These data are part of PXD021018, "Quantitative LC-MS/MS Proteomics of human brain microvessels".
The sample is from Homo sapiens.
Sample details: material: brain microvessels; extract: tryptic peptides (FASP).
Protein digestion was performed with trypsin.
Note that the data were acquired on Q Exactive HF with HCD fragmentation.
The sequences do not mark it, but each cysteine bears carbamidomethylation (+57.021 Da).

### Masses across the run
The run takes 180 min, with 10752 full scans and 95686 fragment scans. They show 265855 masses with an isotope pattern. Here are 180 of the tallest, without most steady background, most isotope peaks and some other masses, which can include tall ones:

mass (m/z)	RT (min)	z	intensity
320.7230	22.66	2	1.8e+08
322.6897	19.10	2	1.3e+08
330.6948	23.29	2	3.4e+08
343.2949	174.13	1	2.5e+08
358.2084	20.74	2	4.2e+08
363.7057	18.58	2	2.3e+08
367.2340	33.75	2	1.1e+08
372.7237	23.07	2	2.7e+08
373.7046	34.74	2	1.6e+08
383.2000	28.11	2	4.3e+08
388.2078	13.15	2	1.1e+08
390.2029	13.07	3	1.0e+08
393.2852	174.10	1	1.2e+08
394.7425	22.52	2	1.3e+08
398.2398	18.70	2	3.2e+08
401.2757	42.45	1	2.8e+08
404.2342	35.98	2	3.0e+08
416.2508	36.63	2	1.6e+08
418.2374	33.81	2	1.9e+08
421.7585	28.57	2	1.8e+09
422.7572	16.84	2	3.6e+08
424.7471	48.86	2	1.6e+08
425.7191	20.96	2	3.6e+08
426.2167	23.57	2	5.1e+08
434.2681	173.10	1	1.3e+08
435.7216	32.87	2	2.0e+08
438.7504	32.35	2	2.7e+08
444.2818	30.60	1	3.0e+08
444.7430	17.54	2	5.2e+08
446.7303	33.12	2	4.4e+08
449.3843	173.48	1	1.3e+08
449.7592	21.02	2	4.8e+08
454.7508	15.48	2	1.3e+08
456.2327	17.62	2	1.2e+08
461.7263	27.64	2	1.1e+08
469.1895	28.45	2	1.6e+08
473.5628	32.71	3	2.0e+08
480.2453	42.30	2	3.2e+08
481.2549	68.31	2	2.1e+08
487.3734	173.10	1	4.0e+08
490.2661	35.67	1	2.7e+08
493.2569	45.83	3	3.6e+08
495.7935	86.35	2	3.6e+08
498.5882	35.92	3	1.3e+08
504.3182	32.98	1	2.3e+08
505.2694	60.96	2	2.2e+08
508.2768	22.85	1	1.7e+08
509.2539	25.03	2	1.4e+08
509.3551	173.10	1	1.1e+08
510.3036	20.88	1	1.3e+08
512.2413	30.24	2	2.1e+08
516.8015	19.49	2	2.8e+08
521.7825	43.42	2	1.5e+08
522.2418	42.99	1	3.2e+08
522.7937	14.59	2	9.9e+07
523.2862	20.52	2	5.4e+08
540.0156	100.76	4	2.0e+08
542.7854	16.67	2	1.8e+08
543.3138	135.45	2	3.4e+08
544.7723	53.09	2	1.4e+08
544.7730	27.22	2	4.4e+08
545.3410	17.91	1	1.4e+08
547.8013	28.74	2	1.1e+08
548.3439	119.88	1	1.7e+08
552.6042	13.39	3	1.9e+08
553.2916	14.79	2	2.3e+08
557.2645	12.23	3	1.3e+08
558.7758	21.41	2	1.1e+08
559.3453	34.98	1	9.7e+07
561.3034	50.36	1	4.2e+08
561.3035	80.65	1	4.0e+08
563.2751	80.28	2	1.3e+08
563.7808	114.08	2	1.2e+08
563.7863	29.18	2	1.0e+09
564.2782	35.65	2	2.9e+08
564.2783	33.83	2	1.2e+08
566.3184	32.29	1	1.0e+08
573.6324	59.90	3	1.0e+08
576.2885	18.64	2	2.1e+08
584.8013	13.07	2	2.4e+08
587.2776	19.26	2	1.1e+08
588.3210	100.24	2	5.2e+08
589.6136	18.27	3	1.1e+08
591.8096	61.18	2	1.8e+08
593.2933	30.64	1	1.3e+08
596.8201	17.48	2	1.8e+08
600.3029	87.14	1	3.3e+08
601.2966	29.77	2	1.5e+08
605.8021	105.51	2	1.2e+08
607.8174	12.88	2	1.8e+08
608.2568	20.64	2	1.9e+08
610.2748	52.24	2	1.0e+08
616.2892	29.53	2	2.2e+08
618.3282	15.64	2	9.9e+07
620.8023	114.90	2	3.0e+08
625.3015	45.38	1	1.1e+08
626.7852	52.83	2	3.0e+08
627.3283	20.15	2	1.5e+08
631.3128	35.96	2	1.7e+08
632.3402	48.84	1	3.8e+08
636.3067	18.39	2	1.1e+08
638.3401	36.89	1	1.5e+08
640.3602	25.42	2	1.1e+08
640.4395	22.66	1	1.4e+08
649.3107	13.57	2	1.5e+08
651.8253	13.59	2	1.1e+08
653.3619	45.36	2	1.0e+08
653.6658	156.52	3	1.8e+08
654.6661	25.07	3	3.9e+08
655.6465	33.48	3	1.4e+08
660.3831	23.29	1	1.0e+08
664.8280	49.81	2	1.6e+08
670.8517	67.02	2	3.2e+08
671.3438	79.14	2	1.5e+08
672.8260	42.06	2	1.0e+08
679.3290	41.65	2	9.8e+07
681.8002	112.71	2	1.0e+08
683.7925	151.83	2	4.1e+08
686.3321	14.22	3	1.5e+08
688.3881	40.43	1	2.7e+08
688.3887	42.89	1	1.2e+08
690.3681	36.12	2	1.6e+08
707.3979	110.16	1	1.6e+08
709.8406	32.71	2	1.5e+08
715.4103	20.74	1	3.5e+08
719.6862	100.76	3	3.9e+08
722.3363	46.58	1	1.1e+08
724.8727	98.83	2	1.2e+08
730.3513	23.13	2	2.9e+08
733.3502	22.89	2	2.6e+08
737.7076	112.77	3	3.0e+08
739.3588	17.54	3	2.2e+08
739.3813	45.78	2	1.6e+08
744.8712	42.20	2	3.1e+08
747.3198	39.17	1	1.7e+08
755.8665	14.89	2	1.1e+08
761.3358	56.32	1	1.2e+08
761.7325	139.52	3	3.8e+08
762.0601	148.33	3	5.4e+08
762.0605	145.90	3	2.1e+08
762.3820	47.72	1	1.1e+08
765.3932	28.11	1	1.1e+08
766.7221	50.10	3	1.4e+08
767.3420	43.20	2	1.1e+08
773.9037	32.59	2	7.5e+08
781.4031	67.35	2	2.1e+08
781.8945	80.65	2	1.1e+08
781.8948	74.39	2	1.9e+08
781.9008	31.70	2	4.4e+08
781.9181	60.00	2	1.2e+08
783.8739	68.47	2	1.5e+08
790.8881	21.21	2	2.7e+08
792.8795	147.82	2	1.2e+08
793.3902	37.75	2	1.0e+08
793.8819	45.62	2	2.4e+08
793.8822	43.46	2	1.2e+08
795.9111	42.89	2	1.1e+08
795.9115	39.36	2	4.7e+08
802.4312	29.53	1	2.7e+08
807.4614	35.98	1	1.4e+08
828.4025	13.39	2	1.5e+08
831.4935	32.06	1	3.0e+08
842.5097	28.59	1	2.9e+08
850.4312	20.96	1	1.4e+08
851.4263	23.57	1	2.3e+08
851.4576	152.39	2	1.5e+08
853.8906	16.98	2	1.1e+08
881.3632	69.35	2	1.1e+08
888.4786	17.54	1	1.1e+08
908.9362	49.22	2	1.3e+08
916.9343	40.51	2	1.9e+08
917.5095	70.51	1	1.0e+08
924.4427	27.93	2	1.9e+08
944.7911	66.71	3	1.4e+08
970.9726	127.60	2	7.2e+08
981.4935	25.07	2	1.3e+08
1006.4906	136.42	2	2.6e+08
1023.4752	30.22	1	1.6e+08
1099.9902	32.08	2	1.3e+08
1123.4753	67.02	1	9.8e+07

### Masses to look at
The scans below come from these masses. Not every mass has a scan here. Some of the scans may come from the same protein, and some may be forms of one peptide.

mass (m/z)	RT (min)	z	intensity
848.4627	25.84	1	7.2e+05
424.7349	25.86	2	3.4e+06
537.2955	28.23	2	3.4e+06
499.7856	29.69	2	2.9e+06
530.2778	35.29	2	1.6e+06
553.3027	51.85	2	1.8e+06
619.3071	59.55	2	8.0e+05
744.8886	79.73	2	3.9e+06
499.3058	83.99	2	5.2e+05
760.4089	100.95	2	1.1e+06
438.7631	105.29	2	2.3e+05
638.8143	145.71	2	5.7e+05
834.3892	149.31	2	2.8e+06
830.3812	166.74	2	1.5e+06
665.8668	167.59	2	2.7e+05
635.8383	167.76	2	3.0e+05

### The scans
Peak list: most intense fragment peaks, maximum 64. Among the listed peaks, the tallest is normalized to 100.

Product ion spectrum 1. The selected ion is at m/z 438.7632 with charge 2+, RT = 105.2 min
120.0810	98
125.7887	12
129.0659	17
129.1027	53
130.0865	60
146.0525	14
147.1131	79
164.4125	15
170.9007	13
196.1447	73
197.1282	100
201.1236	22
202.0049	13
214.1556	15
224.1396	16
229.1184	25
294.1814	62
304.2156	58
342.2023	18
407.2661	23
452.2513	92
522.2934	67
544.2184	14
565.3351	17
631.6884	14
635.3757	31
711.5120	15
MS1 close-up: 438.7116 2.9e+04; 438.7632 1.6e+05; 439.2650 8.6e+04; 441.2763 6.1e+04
Sequence: QIIDLFK
How sure: very strong, 99%
Interpreted peaks: 147.1131 y1+; 294.1814 y2+; 407.2661 y3+; 522.2934 y4+; 635.3757 y5+; 129.1027 y1-H2O+; 130.0865 y1-NH3+; 224.1396 b2-H2O+; 452.2513 b4-H2O+; 565.3351 b5-H2O+; 214.1556 a2+; 201.1236 ID-CO internal; 229.1184 ID internal; 342.2023 IID internal; 120.0810 immonium F

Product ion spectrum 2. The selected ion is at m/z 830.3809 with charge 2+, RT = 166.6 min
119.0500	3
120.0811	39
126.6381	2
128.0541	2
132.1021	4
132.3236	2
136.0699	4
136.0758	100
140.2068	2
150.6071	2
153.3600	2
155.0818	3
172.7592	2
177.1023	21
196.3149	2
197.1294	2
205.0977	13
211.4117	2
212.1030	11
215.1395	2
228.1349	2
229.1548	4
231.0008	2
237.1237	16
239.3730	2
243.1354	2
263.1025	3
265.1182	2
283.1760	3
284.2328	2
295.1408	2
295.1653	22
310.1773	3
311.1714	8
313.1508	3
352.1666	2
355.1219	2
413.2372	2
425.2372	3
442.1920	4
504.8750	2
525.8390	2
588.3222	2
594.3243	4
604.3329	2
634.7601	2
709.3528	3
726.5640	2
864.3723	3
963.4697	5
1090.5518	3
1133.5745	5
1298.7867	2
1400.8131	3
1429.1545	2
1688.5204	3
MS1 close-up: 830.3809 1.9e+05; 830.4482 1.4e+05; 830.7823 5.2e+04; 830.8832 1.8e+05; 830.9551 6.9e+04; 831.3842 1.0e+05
Sequence: unidentified

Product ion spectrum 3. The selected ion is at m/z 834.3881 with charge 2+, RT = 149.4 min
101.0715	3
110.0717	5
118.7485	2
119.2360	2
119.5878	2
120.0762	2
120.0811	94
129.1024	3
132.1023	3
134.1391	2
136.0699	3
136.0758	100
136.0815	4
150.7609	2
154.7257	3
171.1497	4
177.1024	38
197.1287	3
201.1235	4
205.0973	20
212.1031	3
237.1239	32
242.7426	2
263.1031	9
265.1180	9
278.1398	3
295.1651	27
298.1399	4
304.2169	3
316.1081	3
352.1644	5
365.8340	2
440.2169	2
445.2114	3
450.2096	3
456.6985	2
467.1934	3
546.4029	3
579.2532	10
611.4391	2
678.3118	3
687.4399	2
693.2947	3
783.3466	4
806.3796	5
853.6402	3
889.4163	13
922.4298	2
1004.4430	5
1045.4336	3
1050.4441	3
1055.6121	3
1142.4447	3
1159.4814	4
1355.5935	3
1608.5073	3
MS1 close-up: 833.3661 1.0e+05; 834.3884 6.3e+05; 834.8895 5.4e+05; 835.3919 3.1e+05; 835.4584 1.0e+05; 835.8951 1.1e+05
Sequence: GFFDPNTHENLTYL
How sure: very strong, 99%
Interpreted peaks: 132.1023 y1+; 295.1651 y2+; 205.0973 b2+; 352.1644 b3+; 467.1934 b4+; 1045.4336 b9+; 1159.4814 b10+; 1142.4447 b10-NH3+; 1355.5935 b12-H2O+; 177.1024 a2+; 212.1031 PN internal; 237.1239 TY-CO internal; 263.1031 FD internal; 265.1180 TY internal; 450.2096 PNTH internal; 579.2532 PNTHE internal; 693.2947 PNTHEN internal; 110.0717 immonium H; 120.0811 immonium F; 136.0758 immonium Y

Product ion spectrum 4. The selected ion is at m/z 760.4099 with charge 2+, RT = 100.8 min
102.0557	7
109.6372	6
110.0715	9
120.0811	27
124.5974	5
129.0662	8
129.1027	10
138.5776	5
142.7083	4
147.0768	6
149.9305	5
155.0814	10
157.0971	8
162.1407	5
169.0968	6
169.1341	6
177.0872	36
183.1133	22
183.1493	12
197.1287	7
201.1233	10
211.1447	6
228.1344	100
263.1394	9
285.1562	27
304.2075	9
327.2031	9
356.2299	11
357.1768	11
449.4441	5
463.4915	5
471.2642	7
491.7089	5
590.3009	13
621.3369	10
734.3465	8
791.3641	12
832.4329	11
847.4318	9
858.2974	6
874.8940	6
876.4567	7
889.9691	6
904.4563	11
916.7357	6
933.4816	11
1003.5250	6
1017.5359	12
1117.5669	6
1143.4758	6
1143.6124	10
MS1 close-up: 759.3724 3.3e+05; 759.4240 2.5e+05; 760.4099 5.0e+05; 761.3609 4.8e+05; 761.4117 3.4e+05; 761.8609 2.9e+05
Sequence: AGVVGPELHEQLLSA
How sure: weak, 55%
Interpreted peaks: 177.0872 y2+; 129.0662 b2+; 228.1344 b3+; 327.2031 b4+; 1117.5669 b11+; 734.3465 PELHEQ internal; 102.0557 immonium E; 110.0715 immonium H

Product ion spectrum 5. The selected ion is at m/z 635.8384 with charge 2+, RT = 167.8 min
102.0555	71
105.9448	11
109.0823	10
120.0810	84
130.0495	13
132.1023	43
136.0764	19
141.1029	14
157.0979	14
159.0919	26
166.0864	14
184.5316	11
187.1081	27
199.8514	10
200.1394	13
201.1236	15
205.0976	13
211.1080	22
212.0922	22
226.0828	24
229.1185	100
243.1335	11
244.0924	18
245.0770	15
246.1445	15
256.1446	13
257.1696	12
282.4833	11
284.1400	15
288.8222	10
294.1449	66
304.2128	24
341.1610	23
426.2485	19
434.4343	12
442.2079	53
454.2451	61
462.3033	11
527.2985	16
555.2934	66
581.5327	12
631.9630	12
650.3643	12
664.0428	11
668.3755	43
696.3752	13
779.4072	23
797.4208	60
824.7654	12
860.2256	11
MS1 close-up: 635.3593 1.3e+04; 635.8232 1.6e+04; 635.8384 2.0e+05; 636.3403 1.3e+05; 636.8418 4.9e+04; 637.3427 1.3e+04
Sequence: TPWGIIEVENL
How sure: very strong, 99%
Interpreted peaks: 132.1023 y1+; 246.1445 y2+; 442.2079 b4+; 555.2934 b5+; 668.3755 b6+; 797.4208 b7+; 229.1185 y2-NH3+; 650.3643 b6-H2O+; 779.4072 b7-H2O+; 527.2985 a5+; 341.1610 PWG internal; 454.2451 PWGI internal; 696.3752 PWGIIE internal; 102.0555 immonium E; 159.0919 immonium W

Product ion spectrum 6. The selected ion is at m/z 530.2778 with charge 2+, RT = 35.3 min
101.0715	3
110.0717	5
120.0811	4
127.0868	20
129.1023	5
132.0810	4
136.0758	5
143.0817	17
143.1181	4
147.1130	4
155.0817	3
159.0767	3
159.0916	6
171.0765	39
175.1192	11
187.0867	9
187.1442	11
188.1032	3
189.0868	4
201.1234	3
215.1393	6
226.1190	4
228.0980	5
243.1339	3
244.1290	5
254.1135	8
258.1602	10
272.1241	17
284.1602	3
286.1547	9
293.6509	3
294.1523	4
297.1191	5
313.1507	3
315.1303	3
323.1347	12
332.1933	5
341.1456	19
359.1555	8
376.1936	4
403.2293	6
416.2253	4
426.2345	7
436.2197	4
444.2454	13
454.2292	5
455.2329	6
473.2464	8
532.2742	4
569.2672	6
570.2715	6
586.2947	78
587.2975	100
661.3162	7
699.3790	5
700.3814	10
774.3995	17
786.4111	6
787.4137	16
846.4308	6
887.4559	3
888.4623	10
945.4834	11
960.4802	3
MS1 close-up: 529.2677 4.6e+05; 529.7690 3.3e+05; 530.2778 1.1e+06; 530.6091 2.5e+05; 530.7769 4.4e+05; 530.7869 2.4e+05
Sequence: VWLEEAGQK
How sure: strong, 90%
Interpreted peaks: 147.1130 y1+; 332.1933 y3+; 403.2293 y4+; 532.2742 y5+; 661.3162 y6+; 774.3995 y7+; 960.4802 y8+; 286.1547 b2+; 129.1023 y1-H2O+; 258.1602 a2+; 101.0715 immonium Q; 159.0916 immonium W

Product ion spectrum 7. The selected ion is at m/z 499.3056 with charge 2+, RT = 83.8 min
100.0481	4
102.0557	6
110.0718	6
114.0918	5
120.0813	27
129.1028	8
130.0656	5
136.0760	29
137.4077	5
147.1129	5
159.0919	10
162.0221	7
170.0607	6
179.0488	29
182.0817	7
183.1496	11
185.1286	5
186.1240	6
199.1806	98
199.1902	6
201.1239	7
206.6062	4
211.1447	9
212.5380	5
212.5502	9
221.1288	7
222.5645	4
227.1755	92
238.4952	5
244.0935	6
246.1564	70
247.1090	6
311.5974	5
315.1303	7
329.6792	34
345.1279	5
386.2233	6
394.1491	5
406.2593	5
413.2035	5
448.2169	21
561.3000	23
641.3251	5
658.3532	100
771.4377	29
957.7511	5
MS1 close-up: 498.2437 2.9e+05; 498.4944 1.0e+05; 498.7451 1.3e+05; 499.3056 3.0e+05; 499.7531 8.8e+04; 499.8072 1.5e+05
Sequence: LLLPLSDAR
How sure: very strong, 99%
Interpreted peaks: 246.1564 y2+; 448.2169 y4+; 561.3000 y5+; 658.3532 y6+; 329.6792 y6++; 771.4377 y7+; 386.2233 y7++; 227.1755 b2+; 641.3251 y6-NH3+; 199.1806 a2+; 183.1496 LP-CO internal; 201.1239 LS internal; 211.1447 LP internal; 413.2035 PLSD internal

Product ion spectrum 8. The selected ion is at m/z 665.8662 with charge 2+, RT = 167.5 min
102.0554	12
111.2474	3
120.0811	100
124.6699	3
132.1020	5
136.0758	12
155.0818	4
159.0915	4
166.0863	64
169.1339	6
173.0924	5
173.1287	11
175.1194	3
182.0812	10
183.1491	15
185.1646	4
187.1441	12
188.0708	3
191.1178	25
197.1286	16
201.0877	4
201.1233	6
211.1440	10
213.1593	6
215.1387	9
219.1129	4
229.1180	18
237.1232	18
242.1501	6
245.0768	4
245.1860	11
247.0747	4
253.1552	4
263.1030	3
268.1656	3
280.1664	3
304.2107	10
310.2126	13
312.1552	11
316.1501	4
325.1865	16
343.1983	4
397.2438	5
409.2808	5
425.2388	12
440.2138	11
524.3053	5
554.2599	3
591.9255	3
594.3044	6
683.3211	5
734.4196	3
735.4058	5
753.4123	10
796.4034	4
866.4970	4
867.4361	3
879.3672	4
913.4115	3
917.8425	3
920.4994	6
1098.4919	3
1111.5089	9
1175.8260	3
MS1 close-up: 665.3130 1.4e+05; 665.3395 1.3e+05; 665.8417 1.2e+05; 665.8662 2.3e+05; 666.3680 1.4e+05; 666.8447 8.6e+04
Sequence: AGLTVDPVIVEAF
How sure: very strong, 99%
Interpreted peaks: 166.0863 y1+; 237.1232 y2+; 242.1501 b3+; 343.1983 b4+; 753.4123 b8+; 866.4970 b9+; 219.1129 y2-H2O+; 325.1865 b4-H2O+; 735.4058 b8-H2O+; 310.2126 PVI internal; 312.1552 VDP internal; 316.1501 TVD internal; 409.2808 PVIV internal; 425.2388 DPVI internal; 102.0554 immonium E; 120.0811 immonium F

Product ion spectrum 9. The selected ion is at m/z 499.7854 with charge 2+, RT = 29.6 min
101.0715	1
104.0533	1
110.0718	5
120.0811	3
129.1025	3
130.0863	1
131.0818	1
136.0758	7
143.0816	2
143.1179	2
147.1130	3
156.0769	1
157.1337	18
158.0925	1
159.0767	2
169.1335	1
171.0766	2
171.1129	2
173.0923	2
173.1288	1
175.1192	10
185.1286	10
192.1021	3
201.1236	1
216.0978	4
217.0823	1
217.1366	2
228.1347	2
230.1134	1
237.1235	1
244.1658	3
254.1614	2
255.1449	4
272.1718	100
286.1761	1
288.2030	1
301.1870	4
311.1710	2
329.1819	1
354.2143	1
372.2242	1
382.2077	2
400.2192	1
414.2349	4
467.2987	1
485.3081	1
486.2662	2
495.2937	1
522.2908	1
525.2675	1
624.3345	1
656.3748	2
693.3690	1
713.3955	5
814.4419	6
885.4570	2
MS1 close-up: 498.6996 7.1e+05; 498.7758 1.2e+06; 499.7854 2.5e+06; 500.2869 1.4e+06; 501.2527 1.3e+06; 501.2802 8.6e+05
Sequence: LATGGIVDPR
How sure: very strong, 99%
Interpreted peaks: 175.1192 y1+; 272.1718 y2+; 486.2662 y4+; 656.3748 y6+; 713.3955 y7+; 814.4419 y8+; 185.1286 b2+; 286.1761 b3+; 400.2192 b5+; 158.0925 y1-NH3+; 254.1614 y2-H2O+; 255.1449 y2-NH3+; 382.2077 b5-H2O+; 495.2937 b6-H2O+; 157.1337 a2+; 372.2242 a5+; 131.0818 TG-CO internal; 143.1179 GI-CO internal; 159.0767 TG internal; 171.1129 GI internal; 173.0923 AT internal; 216.0978 TGG internal; 228.1347 GGI internal; 230.1134 ATG internal; 329.1819 TGGI internal

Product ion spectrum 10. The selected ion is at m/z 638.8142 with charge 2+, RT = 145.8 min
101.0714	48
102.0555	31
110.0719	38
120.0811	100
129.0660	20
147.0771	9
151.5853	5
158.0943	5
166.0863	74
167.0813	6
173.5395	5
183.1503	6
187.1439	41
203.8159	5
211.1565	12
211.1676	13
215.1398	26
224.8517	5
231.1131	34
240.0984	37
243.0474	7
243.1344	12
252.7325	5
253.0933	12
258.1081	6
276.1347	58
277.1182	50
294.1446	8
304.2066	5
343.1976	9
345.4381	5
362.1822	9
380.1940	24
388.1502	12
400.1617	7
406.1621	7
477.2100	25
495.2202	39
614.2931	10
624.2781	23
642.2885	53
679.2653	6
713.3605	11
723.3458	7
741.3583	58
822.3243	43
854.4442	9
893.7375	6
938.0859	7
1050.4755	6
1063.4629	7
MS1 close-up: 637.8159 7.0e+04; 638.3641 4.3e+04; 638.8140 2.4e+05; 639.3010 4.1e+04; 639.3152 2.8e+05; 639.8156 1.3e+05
Sequence: EIHDFVLEQF
How sure: very strong, 99%
Interpreted peaks: 166.0863 y1+; 294.1446 y2+; 243.1344 b2+; 380.1940 b3+; 495.2202 b4+; 642.2885 b5+; 741.3583 b6+; 854.4442 b7+; 276.1347 y2-H2O+; 277.1182 y2-NH3+; 406.1621 y3-NH3+; 362.1822 b3-H2O+; 477.2100 b4-H2O+; 624.2781 b5-H2O+; 723.3458 b6-H2O+; 102.0555 a1+; 215.1398 a2+; 614.2931 a5+; 713.3605 a6+; 240.0984 EQ-H2O internal; 253.0933 HD internal; 258.1081 EQ internal; 400.1617 HDF internal; 101.0714 immonium Q; 110.0719 immonium H; 120.0811 immonium F

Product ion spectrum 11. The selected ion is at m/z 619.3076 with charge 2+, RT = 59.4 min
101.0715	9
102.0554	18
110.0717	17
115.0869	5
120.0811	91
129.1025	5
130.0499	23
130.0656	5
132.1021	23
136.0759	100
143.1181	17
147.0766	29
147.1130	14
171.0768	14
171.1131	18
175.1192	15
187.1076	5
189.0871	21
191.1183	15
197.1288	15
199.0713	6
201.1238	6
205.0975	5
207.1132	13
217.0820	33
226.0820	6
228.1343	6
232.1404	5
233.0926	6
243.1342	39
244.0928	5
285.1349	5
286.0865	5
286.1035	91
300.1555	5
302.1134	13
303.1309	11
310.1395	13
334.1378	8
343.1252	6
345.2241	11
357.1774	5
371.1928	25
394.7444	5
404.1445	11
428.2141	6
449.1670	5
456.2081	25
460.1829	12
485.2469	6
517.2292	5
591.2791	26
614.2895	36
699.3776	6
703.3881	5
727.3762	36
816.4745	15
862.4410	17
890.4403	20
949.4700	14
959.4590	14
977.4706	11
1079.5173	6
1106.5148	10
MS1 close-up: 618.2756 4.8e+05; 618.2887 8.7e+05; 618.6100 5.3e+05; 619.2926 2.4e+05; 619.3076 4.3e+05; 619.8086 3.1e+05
Sequence: ARQEELYSEL
How sure: very strong, 99%
Interpreted peaks: 132.1021 y1+; 485.2469 b4+; 614.2895 b5+; 727.3762 b6+; 890.4403 b7+; 977.4706 b8+; 1106.5148 b9+; 243.1342 y2-H2O+; 959.4590 b8-H2O+; 699.3776 a6+; 862.4410 a7+; 949.4700 a8+; 101.0715 immonium Q; 102.0554 immonium E; 136.0759 immonium Y

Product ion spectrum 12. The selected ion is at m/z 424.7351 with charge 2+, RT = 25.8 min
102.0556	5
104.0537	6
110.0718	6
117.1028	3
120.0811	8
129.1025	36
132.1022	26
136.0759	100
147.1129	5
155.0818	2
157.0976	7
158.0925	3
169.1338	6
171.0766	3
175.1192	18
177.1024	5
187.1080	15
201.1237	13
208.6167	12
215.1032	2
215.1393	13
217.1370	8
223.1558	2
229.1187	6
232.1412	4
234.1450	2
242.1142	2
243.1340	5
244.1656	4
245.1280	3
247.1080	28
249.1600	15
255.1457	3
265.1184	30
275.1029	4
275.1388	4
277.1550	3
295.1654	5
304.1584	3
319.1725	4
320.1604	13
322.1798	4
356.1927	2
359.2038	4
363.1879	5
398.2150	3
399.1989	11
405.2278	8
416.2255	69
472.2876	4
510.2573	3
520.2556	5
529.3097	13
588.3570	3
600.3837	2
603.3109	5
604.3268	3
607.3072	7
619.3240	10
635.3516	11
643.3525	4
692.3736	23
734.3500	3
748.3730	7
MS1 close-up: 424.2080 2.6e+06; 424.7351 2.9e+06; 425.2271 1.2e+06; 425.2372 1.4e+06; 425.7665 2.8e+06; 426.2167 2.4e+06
Sequence: GVYLPGSR
How sure: very strong, 98%
Interpreted peaks: 175.1192 y1+; 319.1725 y3+; 416.2255 y4+; 208.6167 y4++; 529.3097 y5+; 692.3736 y6+; 157.0976 b2+; 320.1604 b3+; 158.0925 y1-NH3+; 245.1280 y2-NH3+; 398.2150 y4-H2O+; 399.1989 y4-NH3+; 129.1025 a2+; 155.0818 PG internal; 242.1142 PGS internal; 249.1600 YL-CO internal; 277.1550 YL internal; 136.0759 immonium Y

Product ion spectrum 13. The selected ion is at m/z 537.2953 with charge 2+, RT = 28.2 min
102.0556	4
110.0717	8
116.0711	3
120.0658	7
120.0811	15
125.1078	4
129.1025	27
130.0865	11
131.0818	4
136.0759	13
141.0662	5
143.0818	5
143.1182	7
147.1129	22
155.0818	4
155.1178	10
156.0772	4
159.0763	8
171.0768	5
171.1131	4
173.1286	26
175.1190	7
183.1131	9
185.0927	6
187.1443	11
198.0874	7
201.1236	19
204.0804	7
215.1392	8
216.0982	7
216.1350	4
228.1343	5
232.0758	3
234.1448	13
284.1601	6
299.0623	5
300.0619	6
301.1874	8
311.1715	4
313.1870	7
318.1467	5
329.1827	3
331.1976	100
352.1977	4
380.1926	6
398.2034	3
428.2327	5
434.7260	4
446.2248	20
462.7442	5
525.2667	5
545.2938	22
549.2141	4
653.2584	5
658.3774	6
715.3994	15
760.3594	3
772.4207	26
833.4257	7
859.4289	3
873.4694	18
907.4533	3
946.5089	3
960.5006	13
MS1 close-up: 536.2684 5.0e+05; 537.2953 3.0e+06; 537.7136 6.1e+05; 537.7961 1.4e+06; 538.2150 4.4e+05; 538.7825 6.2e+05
Sequence: LSTGGIVDPSK
How sure: very strong, 99%
Interpreted peaks: 147.1129 y1+; 234.1448 y2+; 331.1976 y3+; 446.2248 y4+; 545.2938 y5+; 658.3774 y6+; 715.3994 y7+; 772.4207 y8+; 873.4694 y9+; 960.5006 y10+; 201.1236 b2+; 129.1025 y1-H2O+; 130.0865 y1-NH3+; 216.1350 y2-H2O+; 313.1870 y3-H2O+; 428.2327 y9-H2O++; 183.1131 b2-H2O+; 284.1601 b3-H2O+; 398.2034 b5-H2O+; 173.1286 a2+; 131.0818 TG-CO internal; 141.0662 TG-H2O internal; 143.1182 GI-CO internal; 159.0763 TG internal; 171.1131 GI internal; 185.0927 PS internal; 198.0874 TGG-H2O internal; 216.0982 TGG internal; 228.1343 GGI internal; 329.1827 TGGI internal

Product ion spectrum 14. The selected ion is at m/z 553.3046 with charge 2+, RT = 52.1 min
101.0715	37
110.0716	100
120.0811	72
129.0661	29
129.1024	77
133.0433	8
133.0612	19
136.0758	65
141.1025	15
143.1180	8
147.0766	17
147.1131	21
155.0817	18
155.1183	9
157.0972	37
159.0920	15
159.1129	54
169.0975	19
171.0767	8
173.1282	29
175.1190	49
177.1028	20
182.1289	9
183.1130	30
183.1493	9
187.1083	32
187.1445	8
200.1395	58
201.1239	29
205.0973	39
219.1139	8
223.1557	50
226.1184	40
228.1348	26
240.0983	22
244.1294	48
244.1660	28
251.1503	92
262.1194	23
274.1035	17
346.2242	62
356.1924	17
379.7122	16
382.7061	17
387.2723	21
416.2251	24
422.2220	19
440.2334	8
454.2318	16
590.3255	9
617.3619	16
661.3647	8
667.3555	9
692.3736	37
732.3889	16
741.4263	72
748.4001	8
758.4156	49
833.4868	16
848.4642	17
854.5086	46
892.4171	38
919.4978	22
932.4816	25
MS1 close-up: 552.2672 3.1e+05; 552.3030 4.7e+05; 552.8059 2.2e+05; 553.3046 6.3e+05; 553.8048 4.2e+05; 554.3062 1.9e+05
Against scan 12, the neutral mass is about 257.14 Da heavier. Shared peaks include scan 12's y1+, y4+ and y6+.
Sequence: SVAGVYLPGSR
How sure: moderate, 80%
Interpreted peaks: 175.1190 y1+; 416.2251 y4+; 692.3736 y6+; 848.4642 y8+; 919.4978 y9+; 187.1083 b2+; 169.0975 b2-H2O+; 159.1129 a2+; 136.0758 immonium Y

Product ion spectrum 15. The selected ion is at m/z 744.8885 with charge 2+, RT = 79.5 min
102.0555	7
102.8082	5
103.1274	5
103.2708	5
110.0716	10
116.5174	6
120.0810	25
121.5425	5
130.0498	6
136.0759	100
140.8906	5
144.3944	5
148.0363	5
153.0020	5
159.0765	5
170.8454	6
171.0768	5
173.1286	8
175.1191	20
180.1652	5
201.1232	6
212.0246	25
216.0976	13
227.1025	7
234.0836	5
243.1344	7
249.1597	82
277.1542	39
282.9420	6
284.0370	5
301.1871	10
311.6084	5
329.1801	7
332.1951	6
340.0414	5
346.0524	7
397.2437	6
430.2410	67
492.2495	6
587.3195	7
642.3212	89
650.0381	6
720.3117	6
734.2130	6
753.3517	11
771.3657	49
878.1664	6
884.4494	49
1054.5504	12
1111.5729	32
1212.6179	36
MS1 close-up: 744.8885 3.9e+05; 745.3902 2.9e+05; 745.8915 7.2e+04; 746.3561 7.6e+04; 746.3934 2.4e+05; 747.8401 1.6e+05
Sequence: YLTGGLIEPDTPGR
How sure: very strong, 99%
Interpreted peaks: 175.1191 y1+; 430.2410 y4+; 642.3212 y6+; 771.3657 y7+; 884.4494 y8+; 1054.5504 y10+; 1111.5729 y11+; 1212.6179 y12+; 277.1542 b2+; 492.2495 b5+; 753.3517 y7-H2O+; 587.3195 b6-H2O+; 249.1597 a2+; 159.0765 TG internal; 216.0976 TGG internal; 227.1025 EP internal; 243.1344 IE internal; 329.1801 LTGG internal; 102.0555 immonium E; 136.0759 immonium Y

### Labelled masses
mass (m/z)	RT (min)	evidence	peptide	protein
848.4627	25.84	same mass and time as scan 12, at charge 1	GVYLPGSR	PLEC
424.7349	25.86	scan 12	GVYLPGSR	PLEC
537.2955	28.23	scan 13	LSTGGIVDPSK	PLEC
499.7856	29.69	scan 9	LATGGIVDPR	PLEC
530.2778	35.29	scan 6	VWLEEAGQK	PLEC
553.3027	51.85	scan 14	SVAGVYLPGSR (uncertain)	PLEC, if the peptide is right
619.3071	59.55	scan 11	ARQEELYSEL	PLEC
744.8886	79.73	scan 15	YLTGGLIEPDTPGR	PLEC
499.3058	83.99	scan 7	LLLPLSDAR	PLEC
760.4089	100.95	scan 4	AGVVGPELHEQLLSA (uncertain)	PLEC, if the peptide is right
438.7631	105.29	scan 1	QIIDLFK	PI4KA (or a close relative)
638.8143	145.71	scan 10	EIHDFVLEQF	PI4KA
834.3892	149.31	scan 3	GFFDPNTHENLTYL	PLEC (or a close relative)
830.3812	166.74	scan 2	unassigned	-
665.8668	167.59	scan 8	AGLTVDPVIVEAF	PI4KA
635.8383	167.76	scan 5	TPWGIIEVENL	SEPTIN3

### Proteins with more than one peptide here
- Scans 1, 8 and 10: 3 peptides of Phosphatidylinositol 4-kinase alpha (PI4KA, P42356). These scans cover residues 398-407, 579-591 and 1863-1869 of its 2102 residues. 1 of the peptides could also come from a close relative.
- Scans 3, 6, 7, 9, 11, 12, 13 and 15: 8 peptides of Plectin (PLEC, Q15149). These scans cover residues 2989-3002, 3166-3174, 3275-3285, 3356-3365, 3831-3838, 3941-3950, 4010-4018 and 4529-4542 of its 4684 residues. 1 of the peptides could also come from a close relative. Scans 4 and 14 may belong here too.